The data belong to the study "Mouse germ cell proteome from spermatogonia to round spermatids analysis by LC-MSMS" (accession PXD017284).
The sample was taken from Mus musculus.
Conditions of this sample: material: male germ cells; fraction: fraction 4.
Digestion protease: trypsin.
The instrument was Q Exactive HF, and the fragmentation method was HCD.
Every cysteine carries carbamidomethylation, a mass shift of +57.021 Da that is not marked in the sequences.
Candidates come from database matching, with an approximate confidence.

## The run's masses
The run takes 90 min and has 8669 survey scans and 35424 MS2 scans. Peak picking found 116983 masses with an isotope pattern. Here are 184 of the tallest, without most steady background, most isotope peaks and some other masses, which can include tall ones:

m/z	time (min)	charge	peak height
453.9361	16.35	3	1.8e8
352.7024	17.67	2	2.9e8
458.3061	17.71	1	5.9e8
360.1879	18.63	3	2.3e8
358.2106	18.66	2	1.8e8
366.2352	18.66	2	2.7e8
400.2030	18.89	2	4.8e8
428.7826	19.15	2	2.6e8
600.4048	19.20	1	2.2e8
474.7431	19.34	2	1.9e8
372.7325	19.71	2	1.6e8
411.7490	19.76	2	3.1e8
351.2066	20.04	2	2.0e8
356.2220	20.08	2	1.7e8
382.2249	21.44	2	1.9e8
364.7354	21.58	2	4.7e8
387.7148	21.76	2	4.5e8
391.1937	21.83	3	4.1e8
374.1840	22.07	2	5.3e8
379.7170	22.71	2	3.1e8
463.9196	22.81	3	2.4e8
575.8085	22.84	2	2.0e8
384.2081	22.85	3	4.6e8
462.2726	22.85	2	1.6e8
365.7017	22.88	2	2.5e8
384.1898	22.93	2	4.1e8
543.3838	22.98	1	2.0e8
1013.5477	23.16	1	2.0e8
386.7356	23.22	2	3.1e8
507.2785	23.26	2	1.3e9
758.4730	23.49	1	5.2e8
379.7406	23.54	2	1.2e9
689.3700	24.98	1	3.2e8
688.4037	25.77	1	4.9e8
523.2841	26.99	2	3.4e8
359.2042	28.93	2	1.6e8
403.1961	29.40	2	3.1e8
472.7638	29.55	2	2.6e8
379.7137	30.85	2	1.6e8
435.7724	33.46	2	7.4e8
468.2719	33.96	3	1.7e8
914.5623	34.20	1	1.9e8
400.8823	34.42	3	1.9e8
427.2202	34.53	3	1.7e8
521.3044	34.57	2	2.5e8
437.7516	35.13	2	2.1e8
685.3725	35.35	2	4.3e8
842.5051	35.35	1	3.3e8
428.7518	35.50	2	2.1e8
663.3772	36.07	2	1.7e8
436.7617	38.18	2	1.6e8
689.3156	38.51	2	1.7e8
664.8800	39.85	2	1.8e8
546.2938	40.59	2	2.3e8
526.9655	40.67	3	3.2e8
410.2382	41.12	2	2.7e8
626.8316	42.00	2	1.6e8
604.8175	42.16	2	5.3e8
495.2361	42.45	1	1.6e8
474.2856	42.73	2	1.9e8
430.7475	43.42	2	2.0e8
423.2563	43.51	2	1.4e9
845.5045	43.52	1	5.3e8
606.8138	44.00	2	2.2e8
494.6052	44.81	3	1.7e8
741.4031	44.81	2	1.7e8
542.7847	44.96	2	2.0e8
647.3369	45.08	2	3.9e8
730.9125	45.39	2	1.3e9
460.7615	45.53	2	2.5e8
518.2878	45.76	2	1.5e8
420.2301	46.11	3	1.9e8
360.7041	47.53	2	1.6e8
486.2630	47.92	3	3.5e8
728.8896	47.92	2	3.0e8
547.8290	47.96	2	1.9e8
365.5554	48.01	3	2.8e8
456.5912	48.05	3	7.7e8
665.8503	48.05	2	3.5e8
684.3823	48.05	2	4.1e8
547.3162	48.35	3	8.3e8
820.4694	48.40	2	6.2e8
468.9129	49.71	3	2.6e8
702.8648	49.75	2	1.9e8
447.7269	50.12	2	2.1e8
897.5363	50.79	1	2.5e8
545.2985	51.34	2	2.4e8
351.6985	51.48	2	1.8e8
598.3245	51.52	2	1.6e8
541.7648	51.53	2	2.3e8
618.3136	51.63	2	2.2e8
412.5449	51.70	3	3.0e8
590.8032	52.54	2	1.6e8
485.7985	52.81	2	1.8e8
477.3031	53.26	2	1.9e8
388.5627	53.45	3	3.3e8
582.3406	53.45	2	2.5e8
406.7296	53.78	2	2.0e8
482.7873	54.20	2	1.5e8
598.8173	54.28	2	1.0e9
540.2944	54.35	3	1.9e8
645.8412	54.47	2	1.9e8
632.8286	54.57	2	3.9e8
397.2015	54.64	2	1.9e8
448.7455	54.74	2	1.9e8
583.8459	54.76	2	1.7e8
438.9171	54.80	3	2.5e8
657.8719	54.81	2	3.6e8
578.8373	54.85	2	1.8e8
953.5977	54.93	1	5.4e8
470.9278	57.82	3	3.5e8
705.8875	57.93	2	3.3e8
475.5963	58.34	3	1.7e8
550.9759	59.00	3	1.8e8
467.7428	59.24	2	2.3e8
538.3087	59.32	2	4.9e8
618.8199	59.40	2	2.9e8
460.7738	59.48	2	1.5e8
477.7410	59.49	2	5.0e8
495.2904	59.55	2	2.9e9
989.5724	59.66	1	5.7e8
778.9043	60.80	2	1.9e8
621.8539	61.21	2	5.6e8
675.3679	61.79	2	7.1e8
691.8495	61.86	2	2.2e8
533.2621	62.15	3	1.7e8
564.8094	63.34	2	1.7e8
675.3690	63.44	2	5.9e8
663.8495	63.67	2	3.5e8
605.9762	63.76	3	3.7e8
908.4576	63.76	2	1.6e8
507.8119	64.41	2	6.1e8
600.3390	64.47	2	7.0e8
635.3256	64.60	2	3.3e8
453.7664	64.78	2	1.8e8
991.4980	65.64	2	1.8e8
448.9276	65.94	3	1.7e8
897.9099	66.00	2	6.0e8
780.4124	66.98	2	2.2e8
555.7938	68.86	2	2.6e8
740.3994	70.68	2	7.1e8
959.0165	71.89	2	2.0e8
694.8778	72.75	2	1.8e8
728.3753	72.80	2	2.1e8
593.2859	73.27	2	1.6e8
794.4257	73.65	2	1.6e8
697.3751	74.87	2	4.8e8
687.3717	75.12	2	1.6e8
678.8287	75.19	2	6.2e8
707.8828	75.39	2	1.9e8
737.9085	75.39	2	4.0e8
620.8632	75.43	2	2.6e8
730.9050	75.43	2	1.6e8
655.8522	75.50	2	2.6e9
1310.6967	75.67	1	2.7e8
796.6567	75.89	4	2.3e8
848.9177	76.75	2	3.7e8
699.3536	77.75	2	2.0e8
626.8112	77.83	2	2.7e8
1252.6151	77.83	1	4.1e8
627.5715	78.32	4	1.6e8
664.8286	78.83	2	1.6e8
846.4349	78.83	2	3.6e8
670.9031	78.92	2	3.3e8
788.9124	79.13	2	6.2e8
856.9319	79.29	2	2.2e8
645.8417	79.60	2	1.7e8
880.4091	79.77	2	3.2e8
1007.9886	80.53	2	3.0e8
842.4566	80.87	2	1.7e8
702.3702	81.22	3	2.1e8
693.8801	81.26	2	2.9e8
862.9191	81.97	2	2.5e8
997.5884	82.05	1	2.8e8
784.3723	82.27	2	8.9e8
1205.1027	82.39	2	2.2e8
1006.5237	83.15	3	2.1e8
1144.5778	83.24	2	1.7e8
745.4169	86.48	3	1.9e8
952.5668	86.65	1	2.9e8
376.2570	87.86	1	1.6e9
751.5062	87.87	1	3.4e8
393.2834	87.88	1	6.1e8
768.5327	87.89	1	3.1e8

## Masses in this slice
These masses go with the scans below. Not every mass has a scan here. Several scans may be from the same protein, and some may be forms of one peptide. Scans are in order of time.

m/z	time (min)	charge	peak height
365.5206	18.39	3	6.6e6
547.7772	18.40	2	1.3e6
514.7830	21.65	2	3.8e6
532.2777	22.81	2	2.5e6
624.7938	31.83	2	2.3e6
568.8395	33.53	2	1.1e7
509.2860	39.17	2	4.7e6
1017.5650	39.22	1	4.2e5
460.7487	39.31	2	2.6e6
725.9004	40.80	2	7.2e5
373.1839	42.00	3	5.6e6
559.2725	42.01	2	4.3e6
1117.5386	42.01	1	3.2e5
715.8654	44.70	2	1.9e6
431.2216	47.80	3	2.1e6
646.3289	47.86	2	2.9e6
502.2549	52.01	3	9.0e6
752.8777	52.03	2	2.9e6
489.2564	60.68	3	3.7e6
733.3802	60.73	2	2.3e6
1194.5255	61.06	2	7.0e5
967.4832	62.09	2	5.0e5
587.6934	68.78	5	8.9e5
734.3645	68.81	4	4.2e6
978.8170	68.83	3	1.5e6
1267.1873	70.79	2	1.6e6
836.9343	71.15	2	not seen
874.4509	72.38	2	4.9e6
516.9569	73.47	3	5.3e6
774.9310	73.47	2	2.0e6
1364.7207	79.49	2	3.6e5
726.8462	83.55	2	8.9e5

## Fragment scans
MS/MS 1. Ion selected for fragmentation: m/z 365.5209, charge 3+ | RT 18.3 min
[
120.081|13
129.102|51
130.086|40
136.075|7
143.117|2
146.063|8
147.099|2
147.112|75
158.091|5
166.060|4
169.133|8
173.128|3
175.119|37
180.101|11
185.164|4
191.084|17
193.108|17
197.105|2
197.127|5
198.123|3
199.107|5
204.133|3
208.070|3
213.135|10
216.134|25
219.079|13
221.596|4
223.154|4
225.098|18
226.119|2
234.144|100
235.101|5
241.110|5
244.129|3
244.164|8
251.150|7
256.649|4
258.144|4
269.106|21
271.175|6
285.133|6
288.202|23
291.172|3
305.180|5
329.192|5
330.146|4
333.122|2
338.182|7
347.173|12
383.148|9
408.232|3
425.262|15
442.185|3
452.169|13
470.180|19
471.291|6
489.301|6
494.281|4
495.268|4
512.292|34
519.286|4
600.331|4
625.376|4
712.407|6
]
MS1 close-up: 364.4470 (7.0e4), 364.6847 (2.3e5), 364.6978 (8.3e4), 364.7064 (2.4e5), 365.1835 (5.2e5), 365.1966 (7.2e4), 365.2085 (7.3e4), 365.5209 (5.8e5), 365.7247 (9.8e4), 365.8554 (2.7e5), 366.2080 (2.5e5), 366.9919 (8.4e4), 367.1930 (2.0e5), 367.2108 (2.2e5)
Proposed sequence: HMNSLSHLR
How sure: almost certain
Fragment assignments:
175.119,y1
512.292,y4
288.202,y2
269.106,b2
470.180,b4
425.262,y3
452.169,b4-H2O
213.135,y3(2+)
383.148,b3
338.182,int LSH
271.175,y2-NH3
712.407,y6
158.091,y1-NH3
241.110,a2
494.281,y4-H2O
625.376,y5
256.649,y4(2+)
495.268,y4-NH3
442.185,a4
408.232,y3-NH3
333.122,int MNS

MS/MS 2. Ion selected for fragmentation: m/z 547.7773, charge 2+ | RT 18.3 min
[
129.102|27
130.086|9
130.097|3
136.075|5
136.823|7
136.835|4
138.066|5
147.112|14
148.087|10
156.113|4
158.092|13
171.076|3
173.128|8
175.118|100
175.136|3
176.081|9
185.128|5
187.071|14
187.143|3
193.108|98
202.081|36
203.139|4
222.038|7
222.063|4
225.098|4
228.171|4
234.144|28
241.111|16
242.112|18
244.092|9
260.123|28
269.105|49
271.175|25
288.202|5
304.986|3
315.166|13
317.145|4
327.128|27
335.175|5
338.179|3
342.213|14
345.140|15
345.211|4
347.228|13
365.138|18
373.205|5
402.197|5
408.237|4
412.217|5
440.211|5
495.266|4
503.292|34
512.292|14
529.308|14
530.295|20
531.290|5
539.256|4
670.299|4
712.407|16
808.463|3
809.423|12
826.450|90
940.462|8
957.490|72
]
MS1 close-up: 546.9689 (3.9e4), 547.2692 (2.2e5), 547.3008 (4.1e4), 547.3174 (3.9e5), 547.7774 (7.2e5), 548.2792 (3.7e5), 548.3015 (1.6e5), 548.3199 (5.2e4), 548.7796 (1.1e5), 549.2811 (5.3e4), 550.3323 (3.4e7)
Same neutral mass as scan 1, in a different charge state and at about the same time. Shared peaks include scan 1's b2, y1, y2, y4 and y6.
Proposed sequence: HMNSLSHLR
How sure: almost certain
Fragment assignments:
175.118,y1
826.450,y7
957.490,y8
269.105,b2
202.081,int NS
271.175,y2-NH3
365.138,b3-H2O
712.407,y6
241.111,a2
512.292,y4
158.092,y1-NH3
315.166,int NSL
809.423,y7-NH3
940.462,y8-NH3
402.197,int NSLS
288.202,y2
670.299,b6
225.098,int SH
408.237,y3-NH3
495.266,y4-NH3
338.179,int LSH

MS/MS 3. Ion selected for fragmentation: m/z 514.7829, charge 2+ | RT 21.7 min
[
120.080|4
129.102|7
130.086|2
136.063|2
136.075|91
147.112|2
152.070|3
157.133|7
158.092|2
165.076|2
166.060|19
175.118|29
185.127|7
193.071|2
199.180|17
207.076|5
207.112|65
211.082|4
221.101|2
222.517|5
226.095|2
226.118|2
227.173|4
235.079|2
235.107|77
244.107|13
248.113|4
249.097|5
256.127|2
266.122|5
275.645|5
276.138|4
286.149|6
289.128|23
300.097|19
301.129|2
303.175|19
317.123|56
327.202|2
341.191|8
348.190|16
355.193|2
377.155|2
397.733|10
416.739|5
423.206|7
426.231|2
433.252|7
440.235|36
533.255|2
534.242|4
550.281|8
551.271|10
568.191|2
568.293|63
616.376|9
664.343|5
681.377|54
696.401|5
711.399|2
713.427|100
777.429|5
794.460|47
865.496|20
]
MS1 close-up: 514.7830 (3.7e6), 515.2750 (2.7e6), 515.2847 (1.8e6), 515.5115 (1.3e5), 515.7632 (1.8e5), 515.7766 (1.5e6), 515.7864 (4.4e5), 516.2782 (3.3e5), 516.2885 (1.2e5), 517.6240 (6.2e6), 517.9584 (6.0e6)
Proposed sequence: YALIQHQR
How sure: almost certain
Fragment assignments:
136.075,Imm-Y
235.107,b2
207.112,a2
568.293,y4
681.377,y5
794.460,y6
440.235,y3
175.118,y1
865.496,y7
303.175,y2
199.180,int LI-CO
348.190,b3
551.271,y4-NH3
397.733,y6(2+)
341.191,y5(2+)
550.281,y4-H2O
423.206,y3-NH3
185.127,int AL
157.133,int AL-CO
433.252,y7(2+)
286.149,y2-NH3
266.122,int QH
777.429,y6-NH3
664.343,y5-NH3
227.173,int LI
276.138,y4-NH3(2+)
158.092,y1-NH3

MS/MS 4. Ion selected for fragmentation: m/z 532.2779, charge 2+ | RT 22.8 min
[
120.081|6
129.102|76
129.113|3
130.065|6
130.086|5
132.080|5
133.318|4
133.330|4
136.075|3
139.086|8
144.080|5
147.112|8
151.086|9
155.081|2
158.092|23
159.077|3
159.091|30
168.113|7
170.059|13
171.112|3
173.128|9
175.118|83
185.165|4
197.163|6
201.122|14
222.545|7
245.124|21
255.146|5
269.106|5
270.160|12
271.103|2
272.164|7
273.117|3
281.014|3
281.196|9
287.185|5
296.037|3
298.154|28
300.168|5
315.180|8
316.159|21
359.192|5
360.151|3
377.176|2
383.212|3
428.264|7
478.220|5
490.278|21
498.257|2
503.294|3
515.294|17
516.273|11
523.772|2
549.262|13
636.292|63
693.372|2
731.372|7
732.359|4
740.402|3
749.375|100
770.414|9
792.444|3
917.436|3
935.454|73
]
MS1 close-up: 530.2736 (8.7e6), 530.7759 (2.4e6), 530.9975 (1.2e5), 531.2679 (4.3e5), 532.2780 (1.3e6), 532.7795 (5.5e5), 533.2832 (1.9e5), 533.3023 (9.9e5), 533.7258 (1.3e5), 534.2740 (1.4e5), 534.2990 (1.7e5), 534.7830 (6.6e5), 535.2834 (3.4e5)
Proposed sequence: KWLSATSDR
How sure: almost certain
Fragment assignments:
749.375,y7
175.118,y1
935.454,y8
636.292,y6
159.091,Imm-W
298.154,b2-NH3
158.092,y1-NH3
515.294,b4
201.122,int LS
549.262,y5
173.128,int LS-CO
315.180,b2
428.264,b3
731.372,y7-H2O
300.168,int WL
287.185,a2
478.220,y4
159.077,int SA
273.117,y2-NH3
917.436,y8-H2O
360.151,y3-NH3
129.113,Imm-R
377.176,y3

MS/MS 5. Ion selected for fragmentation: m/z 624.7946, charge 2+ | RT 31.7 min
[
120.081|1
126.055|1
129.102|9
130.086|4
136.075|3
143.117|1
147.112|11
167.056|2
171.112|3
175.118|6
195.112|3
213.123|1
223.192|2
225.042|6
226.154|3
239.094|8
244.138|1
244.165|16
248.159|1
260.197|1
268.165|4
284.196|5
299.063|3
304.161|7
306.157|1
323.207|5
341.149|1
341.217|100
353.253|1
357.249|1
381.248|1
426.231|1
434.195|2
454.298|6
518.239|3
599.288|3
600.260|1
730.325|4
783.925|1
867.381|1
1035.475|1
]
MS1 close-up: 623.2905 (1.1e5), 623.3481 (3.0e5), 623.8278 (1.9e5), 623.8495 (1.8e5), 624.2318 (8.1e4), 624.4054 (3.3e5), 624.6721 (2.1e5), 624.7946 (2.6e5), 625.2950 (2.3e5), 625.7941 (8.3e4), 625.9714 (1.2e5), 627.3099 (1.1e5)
Proposed sequence: GGVPAHMYGMTK
How sure: highly likely
Fragment assignments:
147.112,y1
129.102,y1-H2O
130.086,y1-NH3
730.325,y6
518.239,y9(2+)
599.288,y5
136.075,Imm-Y
434.195,y7(2+)
867.381,y7
248.159,y2
1035.475,y9

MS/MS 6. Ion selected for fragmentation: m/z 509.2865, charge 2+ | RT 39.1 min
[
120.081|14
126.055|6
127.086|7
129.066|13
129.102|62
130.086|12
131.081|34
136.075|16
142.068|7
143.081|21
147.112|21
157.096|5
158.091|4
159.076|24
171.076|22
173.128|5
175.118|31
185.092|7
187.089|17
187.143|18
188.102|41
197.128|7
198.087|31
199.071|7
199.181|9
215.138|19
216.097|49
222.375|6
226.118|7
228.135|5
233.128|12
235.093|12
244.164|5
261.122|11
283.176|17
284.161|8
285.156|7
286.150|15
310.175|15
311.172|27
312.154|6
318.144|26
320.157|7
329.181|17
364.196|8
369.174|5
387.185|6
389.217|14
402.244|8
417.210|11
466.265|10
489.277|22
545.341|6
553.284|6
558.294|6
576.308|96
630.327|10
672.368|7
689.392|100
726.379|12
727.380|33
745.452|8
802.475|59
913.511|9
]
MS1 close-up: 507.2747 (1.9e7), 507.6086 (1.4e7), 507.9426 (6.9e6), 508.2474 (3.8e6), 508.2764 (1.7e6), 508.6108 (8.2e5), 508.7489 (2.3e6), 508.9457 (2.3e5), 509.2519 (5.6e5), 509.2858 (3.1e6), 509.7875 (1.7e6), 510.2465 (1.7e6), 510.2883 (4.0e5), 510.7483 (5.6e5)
Proposed sequence: NTLLSSVQR
How sure: almost certain
Fragment assignments:
689.392,y6
576.308,y5
802.475,y7
216.097,b2
188.102,a2
198.087,b2-H2O
175.118,y1
311.172,b3-H2O
489.277,y4
215.138,int TL
187.143,int TL-CO
329.181,b3
286.150,y2-NH3
402.244,y3
199.071,b2-NH3
197.128,int TL-H2O
672.368,y6-NH3
312.154,b3-NH3
558.294,y5-H2O
228.135,int VQ
158.091,y1-NH3

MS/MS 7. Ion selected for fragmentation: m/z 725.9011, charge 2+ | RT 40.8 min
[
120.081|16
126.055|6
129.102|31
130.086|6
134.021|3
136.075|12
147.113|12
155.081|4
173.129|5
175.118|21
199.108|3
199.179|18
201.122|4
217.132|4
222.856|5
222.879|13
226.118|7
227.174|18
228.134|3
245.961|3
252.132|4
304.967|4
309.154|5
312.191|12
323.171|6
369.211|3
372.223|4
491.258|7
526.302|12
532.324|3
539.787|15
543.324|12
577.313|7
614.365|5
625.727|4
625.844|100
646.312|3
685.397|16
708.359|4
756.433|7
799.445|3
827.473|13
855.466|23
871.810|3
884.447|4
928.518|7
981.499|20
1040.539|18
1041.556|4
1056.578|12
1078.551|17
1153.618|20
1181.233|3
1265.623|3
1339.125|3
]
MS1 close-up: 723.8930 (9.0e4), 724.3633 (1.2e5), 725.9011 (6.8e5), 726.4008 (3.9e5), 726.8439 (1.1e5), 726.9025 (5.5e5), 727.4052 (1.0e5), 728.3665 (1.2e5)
Proposed sequence: SLPPGATAAAAPGTLR
How sure: almost certain
Fragment assignments:
625.844,y14(2+)
175.118,y1
1153.618,y13
685.397,y7
827.473,y9
526.302,y5-NH3
1056.578,y12
543.324,y5
756.433,y8
928.518,y10
226.118,int PGA
577.313,y13(2+)
323.171,int PPGA
614.365,y6
173.129,a2
201.122,b2
155.081,int PG
372.223,y3-NH3
252.132,int PPG
369.211,int PGTL

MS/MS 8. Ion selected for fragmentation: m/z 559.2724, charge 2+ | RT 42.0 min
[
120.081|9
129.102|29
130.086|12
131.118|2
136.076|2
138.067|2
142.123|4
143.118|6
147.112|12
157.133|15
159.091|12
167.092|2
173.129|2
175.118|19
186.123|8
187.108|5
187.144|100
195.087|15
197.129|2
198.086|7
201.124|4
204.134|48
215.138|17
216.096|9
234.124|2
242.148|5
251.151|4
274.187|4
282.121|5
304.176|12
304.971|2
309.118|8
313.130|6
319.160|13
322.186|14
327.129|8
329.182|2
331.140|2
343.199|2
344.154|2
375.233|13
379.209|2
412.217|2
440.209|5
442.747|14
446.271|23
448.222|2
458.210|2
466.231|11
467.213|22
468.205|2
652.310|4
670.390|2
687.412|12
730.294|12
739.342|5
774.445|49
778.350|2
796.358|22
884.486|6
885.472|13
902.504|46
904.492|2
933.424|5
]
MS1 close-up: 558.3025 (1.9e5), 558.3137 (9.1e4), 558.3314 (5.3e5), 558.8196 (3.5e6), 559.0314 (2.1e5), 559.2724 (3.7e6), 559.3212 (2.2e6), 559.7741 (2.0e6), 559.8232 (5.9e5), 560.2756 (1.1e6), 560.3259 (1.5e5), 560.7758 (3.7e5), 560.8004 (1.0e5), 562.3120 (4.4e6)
Proposed sequence: ALHGSWFDGK
How sure: almost certain
Fragment assignments:
204.134,y2
129.102,y1-H2O
467.213,y8(2+)
796.358,y7
157.133,a2
322.186,b3
319.160,y3
147.112,y1
130.086,y1-NH3
304.176,b3-H2O
159.091,Imm-W
466.231,y4
120.081,Imm-F
186.123,y2-H2O
313.130,int GSW-H2O
933.424,y8
282.121,int HGS
739.342,y6
187.108,y2-NH3
652.310,b6
379.209,b4
458.210,y8-H2O(2+)
331.140,int GSW
778.350,y7-H2O

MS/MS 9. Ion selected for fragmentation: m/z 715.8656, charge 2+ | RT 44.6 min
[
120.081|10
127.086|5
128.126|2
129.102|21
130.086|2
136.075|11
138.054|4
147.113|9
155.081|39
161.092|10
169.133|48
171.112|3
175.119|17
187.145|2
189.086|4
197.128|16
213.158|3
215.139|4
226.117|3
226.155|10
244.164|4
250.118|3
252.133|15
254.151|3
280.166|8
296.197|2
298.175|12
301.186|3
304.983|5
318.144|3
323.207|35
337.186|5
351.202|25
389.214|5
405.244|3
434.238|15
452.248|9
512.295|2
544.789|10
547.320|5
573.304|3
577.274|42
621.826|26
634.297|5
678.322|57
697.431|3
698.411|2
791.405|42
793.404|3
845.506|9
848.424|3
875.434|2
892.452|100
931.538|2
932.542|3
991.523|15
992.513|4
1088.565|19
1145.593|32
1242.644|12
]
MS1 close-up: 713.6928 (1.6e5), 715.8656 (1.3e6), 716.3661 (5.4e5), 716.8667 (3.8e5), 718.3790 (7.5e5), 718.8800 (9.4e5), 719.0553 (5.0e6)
Proposed sequence: TSPGPVTITPSSMR
How sure: almost certain
Fragment assignments:
892.452,y8
678.322,y6
169.133,int PV-CO
791.405,y7
577.274,y5
155.081,int PG
1145.593,y11
621.826,y12(2+)
351.202,int PGPV
1088.565,y10
175.119,y1
197.128,int PV
252.133,int PGP
991.523,y9
1242.644,y12
298.175,int PVT
161.092,a2
544.789,y10(2+)
452.248,int PGPVT
280.166,int PVT-H2O
127.086,int PG-CO
189.086,b2
215.139,int TI
254.151,int GPV
573.304,y11(2+)
875.434,y8-NH3
187.145,int TI-CO

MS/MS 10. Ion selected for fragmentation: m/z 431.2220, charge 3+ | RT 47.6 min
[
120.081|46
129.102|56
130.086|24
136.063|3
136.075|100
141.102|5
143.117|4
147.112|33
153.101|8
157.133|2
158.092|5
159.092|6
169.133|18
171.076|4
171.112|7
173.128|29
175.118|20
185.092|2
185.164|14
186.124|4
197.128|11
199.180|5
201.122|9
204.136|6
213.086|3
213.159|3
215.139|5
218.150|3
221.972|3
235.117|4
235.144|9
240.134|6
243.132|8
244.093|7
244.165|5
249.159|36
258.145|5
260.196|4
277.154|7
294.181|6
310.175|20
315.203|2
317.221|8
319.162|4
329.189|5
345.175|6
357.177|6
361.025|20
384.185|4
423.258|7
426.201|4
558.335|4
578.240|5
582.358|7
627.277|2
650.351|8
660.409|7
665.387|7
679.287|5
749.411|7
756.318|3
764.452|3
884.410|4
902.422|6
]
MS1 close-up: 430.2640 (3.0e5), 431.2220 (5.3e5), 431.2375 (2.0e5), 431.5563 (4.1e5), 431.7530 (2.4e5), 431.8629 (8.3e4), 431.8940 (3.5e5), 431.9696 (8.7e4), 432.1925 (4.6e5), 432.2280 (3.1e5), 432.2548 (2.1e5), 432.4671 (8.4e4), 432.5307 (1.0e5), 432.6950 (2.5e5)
Proposed sequence: KIMQTDEEIGK
How sure: highly likely
Fragment assignments:
129.102,y1-H2O
147.112,y1
130.086,y1-NH3
317.221,y3
902.422,y8-NH3
204.136,y2
186.124,y2-H2O

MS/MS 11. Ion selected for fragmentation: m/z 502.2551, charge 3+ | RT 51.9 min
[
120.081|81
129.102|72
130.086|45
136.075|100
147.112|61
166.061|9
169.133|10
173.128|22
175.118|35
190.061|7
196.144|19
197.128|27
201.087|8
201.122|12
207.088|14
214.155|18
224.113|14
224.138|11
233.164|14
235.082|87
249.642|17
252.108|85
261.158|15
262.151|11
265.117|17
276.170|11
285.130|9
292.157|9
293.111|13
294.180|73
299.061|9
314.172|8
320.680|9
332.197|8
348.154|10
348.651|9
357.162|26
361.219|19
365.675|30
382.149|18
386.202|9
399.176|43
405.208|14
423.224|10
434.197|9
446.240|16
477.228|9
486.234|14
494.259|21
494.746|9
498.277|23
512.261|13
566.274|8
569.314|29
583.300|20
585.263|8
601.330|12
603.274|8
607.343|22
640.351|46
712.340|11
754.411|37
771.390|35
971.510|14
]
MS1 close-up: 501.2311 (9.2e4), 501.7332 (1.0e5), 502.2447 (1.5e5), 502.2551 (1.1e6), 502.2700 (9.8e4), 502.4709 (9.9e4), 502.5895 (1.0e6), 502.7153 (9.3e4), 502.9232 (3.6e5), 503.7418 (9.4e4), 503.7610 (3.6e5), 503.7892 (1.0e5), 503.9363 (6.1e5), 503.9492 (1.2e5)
Proposed sequence: QLYESLMAAHVSR
How sure: almost certain
Fragment assignments:
136.075,Imm-Y
640.351,y6
771.390,y7
175.118,y1
569.314,y5
498.277,y4
361.219,y3
214.155,a2
249.642,y4(2+)
405.208,b3
971.510,y9
224.138,b2-H2O
262.151,y2
386.202,y7(2+)
320.680,y6(2+)
603.274,b5-H2O

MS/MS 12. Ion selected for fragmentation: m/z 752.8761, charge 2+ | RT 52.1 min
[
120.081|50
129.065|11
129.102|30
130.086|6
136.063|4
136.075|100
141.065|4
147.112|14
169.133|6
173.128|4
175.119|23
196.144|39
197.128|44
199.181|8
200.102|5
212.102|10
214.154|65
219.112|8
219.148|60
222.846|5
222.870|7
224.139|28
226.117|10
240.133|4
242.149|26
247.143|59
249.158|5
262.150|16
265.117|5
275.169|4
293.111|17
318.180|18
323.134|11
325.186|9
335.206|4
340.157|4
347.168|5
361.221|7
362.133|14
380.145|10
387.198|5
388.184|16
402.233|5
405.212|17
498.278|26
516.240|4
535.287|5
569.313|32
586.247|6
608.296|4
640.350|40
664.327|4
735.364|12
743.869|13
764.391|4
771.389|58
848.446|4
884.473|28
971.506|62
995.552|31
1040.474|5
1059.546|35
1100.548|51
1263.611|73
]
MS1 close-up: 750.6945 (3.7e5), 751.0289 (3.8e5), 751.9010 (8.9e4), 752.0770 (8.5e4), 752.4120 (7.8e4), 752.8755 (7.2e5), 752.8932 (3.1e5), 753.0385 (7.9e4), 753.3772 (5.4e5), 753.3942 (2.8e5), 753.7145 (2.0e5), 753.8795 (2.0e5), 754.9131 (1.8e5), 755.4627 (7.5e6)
Same neutral mass as scan 11, in a different charge state and at about the same time. Recurring here: scan 11's y1, y2, y3, y4, y5, y6, y7 and y9.
Proposed sequence: QLYESLMAAHVSR
How sure: almost certain
Fragment assignments:
136.075,Imm-Y
1263.611,y11
214.154,a2
971.506,y9
771.389,y7
1100.548,y10
640.350,y6
569.313,y5
224.139,b2-H2O
884.473,y8
498.278,y4
242.149,b2
175.119,y1
405.212,b3
293.111,int YE
262.150,y2
388.184,b3-NH3
362.133,int YES-H2O
743.869,parent-H2O(2+)
380.145,int YES
361.221,y3
387.198,b3-H2O
265.117,int YE-CO
516.240,b4-H2O

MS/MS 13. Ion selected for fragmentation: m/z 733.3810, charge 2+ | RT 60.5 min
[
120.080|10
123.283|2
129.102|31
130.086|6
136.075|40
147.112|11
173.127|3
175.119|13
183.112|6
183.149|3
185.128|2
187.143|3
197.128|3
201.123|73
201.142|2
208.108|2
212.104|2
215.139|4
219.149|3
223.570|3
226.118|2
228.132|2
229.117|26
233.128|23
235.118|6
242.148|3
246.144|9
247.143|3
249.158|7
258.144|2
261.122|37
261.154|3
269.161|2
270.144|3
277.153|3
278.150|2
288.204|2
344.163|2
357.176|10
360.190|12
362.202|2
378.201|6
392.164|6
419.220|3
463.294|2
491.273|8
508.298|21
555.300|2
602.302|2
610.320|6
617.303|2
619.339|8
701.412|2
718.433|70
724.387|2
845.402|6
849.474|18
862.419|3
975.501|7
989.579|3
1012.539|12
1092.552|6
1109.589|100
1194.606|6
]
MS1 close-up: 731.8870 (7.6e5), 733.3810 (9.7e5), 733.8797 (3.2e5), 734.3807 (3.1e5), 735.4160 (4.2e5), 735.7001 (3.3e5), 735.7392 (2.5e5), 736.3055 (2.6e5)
Proposed sequence: DLQPYMPLPHVR
How sure: almost certain
Fragment assignments:
1109.589,y9
201.123,a2
718.433,y6
136.075,Imm-Y
261.122,int PY
229.117,b2
233.128,int PY-CO
508.298,y4
849.474,y7
175.119,y1
1012.539,y8
357.176,b3
491.273,y4-NH3
235.118,int PH
392.164,int PYM
1092.552,y9-NH3
242.148,int LQ
701.412,y6-NH3
226.118,int QP
602.302,int PYMPL
555.300,y9(2+)
724.387,parent-H2O(2+)

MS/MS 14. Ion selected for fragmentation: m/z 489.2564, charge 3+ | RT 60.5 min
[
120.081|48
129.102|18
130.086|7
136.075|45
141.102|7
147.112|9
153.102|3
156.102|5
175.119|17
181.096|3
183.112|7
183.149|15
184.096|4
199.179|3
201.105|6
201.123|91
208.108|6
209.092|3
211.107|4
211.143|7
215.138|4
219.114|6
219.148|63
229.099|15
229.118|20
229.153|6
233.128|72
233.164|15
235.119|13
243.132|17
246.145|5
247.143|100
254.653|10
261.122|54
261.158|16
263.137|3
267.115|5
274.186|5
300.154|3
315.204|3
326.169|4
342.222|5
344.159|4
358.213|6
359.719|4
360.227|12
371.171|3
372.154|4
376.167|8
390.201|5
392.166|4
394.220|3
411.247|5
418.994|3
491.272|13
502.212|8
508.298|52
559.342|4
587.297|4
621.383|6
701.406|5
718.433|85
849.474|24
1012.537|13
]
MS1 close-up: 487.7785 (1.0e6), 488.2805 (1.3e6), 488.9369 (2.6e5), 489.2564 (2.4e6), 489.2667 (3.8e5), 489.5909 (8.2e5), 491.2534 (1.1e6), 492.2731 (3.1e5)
The same neutral mass as scan 13, at another charge and at about the same time. Recurring here: scan 13's b2, y1, y4, y6, y7 and y8.
Proposed sequence: DLQPYMPLPHVR
How sure: almost certain
Fragment assignments:
201.123,a2
718.433,y6
508.298,y4
136.075,Imm-Y
849.474,y7
229.118,b2
175.119,y1
491.272,y4-NH3
1012.537,y8
254.653,y4(2+)
621.383,y5
411.247,y3
274.186,y2
701.406,y6-NH3
392.166,int PYM
211.107,b2-H2O
359.719,y6(2+)
394.220,y3-NH3

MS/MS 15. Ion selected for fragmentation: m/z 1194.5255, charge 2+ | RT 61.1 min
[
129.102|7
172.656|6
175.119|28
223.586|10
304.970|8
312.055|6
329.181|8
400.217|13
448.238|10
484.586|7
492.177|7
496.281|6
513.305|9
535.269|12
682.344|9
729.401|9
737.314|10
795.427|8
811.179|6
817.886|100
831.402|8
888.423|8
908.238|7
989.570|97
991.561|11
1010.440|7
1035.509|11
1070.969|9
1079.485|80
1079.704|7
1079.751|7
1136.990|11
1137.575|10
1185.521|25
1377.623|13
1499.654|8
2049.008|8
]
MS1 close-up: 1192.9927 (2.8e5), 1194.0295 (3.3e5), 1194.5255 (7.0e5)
Proposed sequence: unknown

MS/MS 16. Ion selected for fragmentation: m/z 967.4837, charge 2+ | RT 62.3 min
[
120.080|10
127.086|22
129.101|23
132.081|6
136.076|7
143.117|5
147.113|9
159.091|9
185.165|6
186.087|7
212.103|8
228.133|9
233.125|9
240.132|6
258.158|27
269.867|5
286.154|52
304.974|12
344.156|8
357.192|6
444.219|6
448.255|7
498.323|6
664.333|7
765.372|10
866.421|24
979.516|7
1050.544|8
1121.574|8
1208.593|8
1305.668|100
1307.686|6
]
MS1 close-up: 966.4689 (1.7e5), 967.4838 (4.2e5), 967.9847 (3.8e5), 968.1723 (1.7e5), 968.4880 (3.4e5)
Proposed sequence: VWASGQPSAAITTSEMGLK
How sure: almost certain
Fragment assignments:
1305.668,y13
286.154,b2
258.158,a2
866.421,y8
129.101,y1-H2O
765.372,y7
147.113,y1
159.091,Imm-W
1121.574,y11
1208.593,y12
1050.544,y10
344.156,int ASGQ
664.333,y6
186.087,int GQ
979.516,y9
448.255,y4
444.219,b4
357.192,b3

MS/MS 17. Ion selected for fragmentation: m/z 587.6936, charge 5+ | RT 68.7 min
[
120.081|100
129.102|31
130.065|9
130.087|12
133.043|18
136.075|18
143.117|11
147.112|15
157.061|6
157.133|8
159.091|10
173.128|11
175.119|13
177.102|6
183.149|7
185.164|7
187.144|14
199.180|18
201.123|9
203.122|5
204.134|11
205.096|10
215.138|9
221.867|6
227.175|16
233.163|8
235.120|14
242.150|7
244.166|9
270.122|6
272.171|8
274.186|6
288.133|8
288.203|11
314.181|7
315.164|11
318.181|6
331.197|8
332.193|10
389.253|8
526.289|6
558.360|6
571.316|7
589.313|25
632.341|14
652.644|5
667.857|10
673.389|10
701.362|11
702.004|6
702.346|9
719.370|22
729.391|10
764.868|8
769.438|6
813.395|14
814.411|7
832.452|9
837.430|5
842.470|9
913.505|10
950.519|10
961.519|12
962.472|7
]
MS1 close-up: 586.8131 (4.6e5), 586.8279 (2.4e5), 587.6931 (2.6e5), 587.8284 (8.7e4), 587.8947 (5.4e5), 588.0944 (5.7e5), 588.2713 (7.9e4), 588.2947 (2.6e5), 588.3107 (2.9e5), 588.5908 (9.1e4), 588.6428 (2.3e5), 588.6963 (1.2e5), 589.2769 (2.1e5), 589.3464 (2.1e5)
Proposed sequence: KFIQDSIFGLCPHMTEDNKDLIQGK
How sure: almost certain
Fragment assignments:
120.081,Imm-F
129.102,y1-H2O
719.370,b6
133.043,Imm-C(cam)
147.112,y1
632.341,b5
813.395,y14(2+)
961.519,b8-H2O
130.087,y1-NH3
204.134,y2
315.164,y3-NH3
701.362,b6-H2O
673.389,y6
332.193,y3
832.452,b7
702.346,b6-NH3
389.253,b3
764.868,y13(2+)
314.181,y3-H2O
558.360,y5
318.181,int IFG
652.644,y17(3+)

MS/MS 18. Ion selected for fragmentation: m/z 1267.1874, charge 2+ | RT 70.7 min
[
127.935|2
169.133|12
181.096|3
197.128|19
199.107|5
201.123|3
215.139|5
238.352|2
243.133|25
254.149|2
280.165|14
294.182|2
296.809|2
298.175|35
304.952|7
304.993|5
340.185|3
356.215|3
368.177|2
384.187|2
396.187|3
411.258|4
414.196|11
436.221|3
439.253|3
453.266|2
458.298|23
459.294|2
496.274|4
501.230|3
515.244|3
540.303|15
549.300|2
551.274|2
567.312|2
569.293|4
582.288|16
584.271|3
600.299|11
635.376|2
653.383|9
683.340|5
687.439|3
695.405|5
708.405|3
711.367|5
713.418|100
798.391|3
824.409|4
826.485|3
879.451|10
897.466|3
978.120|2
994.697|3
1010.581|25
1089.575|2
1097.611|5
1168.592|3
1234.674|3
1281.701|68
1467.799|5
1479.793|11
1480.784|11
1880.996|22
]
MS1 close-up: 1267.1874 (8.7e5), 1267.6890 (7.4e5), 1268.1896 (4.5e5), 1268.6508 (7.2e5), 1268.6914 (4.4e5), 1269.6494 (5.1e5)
Proposed sequence: IEIPVTPTSQSVPSSPSIPGTPTLK
How sure: highly likely
Fragment assignments:
713.418,y7
1281.701,y13
298.175,int PVT
1010.581,y10
243.133,b2
458.298,y4
1880.996,y19
197.128,int PV
280.165,int PVT-H2O
169.133,int PV-CO
414.196,int PTSQ
600.299,int PTSQSV
653.383,b6
215.139,a2
1097.611,y11
695.405,y7-H2O
1467.799,y15
199.107,int TP
569.293,int PSSPSI
411.258,int IPVT
496.274,int PVTPT
181.096,int TP-H2O
201.123,int VT
1234.674,b12-H2O
356.215,b3
439.253,int EIPV
340.185,int EIP
501.230,int PTSQS
826.485,y8
1089.575,y22(2+)
567.312,int PGTPTL
453.266,b4
635.376,b6-H2O

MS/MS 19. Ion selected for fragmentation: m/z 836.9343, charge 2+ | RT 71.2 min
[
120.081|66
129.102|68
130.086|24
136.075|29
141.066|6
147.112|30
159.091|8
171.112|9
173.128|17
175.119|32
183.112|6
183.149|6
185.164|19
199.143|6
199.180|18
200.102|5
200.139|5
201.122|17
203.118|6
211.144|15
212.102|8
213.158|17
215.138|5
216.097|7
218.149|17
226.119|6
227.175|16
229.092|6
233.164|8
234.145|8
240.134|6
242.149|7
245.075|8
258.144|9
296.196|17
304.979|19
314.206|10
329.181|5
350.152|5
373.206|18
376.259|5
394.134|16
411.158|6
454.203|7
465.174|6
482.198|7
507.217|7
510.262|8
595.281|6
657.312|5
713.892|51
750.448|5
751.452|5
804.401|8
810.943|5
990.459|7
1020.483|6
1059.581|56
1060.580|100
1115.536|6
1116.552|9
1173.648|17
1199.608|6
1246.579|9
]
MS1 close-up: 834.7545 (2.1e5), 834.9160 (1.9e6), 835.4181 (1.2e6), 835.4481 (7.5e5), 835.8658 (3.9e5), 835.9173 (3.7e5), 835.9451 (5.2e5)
Proposed sequence: LLSLGAQAN(+0.98)FFHPEK
How sure: highly likely
Fragment assignments:
129.102,y1-H2O
120.081,Imm-F
147.112,y1
130.086,y1-NH3
373.206,y3
199.180,a2
296.196,b3-H2O
227.175,b2
314.206,b3
258.144,y2-H2O
1246.579,y11
804.401,y6
510.262,y4
990.459,y8
242.149,int LGA
595.281,y10(2+)
329.181,int SLGA

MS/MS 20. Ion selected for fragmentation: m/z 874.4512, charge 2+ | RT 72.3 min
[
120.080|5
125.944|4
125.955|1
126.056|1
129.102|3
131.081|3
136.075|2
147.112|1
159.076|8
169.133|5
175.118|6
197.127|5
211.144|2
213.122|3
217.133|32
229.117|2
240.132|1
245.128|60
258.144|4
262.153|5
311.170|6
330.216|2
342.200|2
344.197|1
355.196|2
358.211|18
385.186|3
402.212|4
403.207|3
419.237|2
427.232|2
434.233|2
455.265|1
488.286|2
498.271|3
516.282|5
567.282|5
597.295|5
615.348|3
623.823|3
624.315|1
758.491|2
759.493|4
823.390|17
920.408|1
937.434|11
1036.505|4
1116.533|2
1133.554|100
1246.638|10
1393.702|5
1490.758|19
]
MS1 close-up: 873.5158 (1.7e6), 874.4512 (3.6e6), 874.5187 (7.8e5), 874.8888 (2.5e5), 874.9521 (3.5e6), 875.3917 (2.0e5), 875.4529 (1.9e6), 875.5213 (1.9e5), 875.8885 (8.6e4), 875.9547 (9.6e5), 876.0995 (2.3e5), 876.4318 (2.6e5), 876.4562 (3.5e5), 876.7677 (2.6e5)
Proposed sequence: SAVPFLPVNPEYSATR
How sure: almost certain
Fragment assignments:
1133.554,y10
245.128,int PF
217.133,int PF-CO
1490.758,y13
358.211,int PFL
823.390,y7
937.434,y8
1246.638,y11
159.076,b2
311.170,int PVN
175.118,y1
567.282,y10(2+)
169.133,int VP-CO
597.295,y5
197.127,int VP
1393.702,y12
120.080,Imm-F
1036.505,y9
258.144,b3
131.081,a2
615.348,b6
623.823,y11(2+)
355.196,b4
1116.533,y10-NH3
136.075,Imm-Y
434.233,y4
211.144,int LP
344.197,int VPF
455.265,int PFLP
240.132,b3-H2O
920.408,y8-NH3

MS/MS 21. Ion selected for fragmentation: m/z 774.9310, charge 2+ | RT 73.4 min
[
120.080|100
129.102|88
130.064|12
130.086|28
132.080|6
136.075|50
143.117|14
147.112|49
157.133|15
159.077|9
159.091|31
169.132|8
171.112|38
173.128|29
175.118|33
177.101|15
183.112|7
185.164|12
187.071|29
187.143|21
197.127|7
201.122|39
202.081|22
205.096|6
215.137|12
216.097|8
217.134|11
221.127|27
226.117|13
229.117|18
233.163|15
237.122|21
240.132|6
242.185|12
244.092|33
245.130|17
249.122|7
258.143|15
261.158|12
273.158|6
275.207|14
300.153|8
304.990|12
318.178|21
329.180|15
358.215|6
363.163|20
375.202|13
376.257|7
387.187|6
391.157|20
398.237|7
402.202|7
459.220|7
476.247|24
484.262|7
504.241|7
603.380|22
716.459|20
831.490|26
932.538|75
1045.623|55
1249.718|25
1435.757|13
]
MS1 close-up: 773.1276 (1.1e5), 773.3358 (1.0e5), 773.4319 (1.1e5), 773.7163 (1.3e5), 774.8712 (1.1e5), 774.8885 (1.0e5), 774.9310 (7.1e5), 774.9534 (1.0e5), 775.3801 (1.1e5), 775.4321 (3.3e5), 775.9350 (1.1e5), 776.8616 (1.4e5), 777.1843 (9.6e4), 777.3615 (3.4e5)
Proposed sequence: IGEGFLTDLSQLKK
How sure: almost certain
Fragment assignments:
120.080,Imm-F
129.102,y1-H2O
932.538,y8
1045.623,y9
147.112,y1
171.112,b2
244.092,int GEG
130.086,y1-NH3
831.490,y7
1249.718,y11
476.247,a5
603.380,y5
318.178,int GFL
716.459,y6
391.157,int GEGF
329.180,int LSQ
275.207,y2
143.117,a2
300.153,b3
504.241,b5

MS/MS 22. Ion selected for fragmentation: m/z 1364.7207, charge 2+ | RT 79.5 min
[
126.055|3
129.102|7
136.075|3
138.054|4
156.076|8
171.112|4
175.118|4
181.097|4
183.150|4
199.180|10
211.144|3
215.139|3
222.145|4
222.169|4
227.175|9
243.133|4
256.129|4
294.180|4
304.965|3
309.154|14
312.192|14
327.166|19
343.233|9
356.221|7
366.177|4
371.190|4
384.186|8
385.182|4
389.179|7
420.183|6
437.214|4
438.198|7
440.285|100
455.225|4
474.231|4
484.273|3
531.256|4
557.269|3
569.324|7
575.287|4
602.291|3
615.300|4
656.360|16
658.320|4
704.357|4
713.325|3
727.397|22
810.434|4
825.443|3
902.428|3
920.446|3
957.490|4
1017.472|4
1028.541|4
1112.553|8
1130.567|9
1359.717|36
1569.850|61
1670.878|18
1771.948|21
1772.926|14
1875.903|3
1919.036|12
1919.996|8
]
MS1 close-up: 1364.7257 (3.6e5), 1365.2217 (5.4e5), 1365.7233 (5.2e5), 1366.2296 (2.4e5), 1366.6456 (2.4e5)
Proposed sequence: LLEAGPTQFTTPLPSFTTVASEPPVK
How sure: almost certain
Fragment assignments:
440.285,y4
1569.850,y15
1359.717,y13
727.397,y7
1771.948,y17
327.166,int PTQ
1670.878,y16
656.360,y6
309.154,int PTQ-H2O
312.192,int TPL
1919.036,y18
199.180,a2
343.233,y3
227.175,b2
384.186,int GPTQ
129.102,y1-H2O
569.324,y5
356.221,b3
171.112,int VA
294.180,int PPV
810.434,b8
957.490,b9
371.190,int LEAG
256.129,int GPT
243.133,int LE
183.150,int PL-CO
474.231,int PTQF
211.144,int PL
484.273,b5
215.139,int LE-CO

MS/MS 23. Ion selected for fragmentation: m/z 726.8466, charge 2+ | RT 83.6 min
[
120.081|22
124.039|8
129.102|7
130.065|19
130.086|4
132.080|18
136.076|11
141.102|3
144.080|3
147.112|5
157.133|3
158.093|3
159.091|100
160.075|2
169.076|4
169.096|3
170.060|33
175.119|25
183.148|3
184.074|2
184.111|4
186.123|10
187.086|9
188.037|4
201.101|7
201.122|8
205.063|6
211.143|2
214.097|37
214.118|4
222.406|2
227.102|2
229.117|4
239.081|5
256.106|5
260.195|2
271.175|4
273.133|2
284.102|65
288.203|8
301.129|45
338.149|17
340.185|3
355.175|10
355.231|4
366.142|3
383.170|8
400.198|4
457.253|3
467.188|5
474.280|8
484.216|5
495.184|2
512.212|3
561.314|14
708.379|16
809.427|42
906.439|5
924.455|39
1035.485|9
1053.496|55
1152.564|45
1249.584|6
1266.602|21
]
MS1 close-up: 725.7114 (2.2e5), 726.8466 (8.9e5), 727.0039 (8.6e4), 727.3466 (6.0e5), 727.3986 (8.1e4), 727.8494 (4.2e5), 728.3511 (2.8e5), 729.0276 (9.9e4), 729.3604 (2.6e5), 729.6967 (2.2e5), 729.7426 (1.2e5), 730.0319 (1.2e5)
Proposed sequence: WNVEDTFSWLR
How sure: almost certain
Fragment assignments:
159.091,Imm-W
284.102,b2-NH3
1053.496,y8
1152.564,y9
301.129,b2
809.427,y6
924.455,y7
175.119,y1
120.081,Imm-F
1266.602,y10
708.379,y5
561.314,y4
186.123,int NV-CO
1035.485,y8-H2O
288.203,y2
201.122,int VE-CO
383.170,b3-NH3
474.280,y3
1249.584,y10-NH3
906.439,y7-H2O
400.198,b3
214.118,int NV
271.175,y2-NH3
229.117,int VE
158.093,y1-NH3
457.253,y3-NH3
512.212,b4-NH3
273.133,a2

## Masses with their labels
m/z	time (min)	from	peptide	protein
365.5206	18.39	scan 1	HMNSLSHLR	Lemd3
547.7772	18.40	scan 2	HMNSLSHLR	Lemd3
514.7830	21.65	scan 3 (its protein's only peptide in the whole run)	YALIQHQR	Ctcfl (rests on one peptide)
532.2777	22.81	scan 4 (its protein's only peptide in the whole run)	KWLSATSDR	Epb41l5 (rests on one peptide)
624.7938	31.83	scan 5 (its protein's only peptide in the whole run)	GGVPAHMYGMTK	Ecd (rests on one peptide)
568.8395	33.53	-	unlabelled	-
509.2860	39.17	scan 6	NTLLSSVQR	Bod1l
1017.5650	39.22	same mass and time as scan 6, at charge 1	NTLLSSVQR	Bod1l
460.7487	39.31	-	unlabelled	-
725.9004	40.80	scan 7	SLPPGATAAAAPGTLR	Lemd3
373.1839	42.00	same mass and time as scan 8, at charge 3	ALHGSWFDGK	Lemd3
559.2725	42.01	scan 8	ALHGSWFDGK	Lemd3
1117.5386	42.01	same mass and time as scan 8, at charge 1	ALHGSWFDGK	Lemd3
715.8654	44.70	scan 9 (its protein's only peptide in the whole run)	TSPGPVTITPSSMR	Dtl (rests on one peptide)
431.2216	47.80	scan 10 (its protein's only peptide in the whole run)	KIMQTDEEIGK	Drap1 (rests on one peptide)
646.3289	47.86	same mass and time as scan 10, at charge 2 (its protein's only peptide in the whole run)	KIMQTDEEIGK	Drap1 (rests on one peptide)
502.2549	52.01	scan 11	QLYESLMAAHVSR	Mix23
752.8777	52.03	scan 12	QLYESLMAAHVSR	Mix23
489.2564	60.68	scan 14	DLQPYMPLPHVR	Lemd3
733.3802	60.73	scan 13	DLQPYMPLPHVR	Lemd3
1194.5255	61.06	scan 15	unlabelled	-
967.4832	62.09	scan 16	VWASGQPSAAITTSEMGLK	Arhgap29
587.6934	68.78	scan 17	KFIQDSIFGLCPHMTEDNKDLIQGK	Pdia3
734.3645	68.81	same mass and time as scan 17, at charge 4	KFIQDSIFGLCPHMTEDNKDLIQGK	Pdia3
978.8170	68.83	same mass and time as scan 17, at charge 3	KFIQDSIFGLCPHMTEDNKDLIQGK	Pdia3
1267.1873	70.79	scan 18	IEIPVTPTSQSVPSSPSIPGTPTLK	Pcif1
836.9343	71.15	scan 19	LLSLGAQAN(+0.98)FFHPEK	Git1 (or a close relative)
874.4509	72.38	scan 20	SAVPFLPVNPEYSATR	Git1
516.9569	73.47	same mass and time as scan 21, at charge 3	IGEGFLTDLSQLKK	Pygb
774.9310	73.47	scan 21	IGEGFLTDLSQLKK	Pygb
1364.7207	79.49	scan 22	LLEAGPTQFTTPLPSFTTVASEPPVK	Brd8
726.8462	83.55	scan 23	WNVEDTFSWLR	Pcif1

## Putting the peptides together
- Scans 1, 2, 7, 8, 13 and 14: 4 peptides of Inner nuclear membrane protein Man1 (Lemd3, Q9WU40). These scans cover residues 419-434, 699-710, 860-869 and 901-909 of its 921 residues.
- Scans 18 and 23: 2 peptides of mRNA (2'-O-methyladenosine-N(6)-)-methyltransferase (Pcif1, P59114). These scans cover residues 130-154 and 313-323 of its 706 residues.
- Scans 19 and 20: 2 peptides of ARF GTPase-activating protein GIT1 (Git1, Q68FF6). These scans cover residues 152-166 and 319-334 of its 770 residues. 1 of the peptides could also come from a close relative.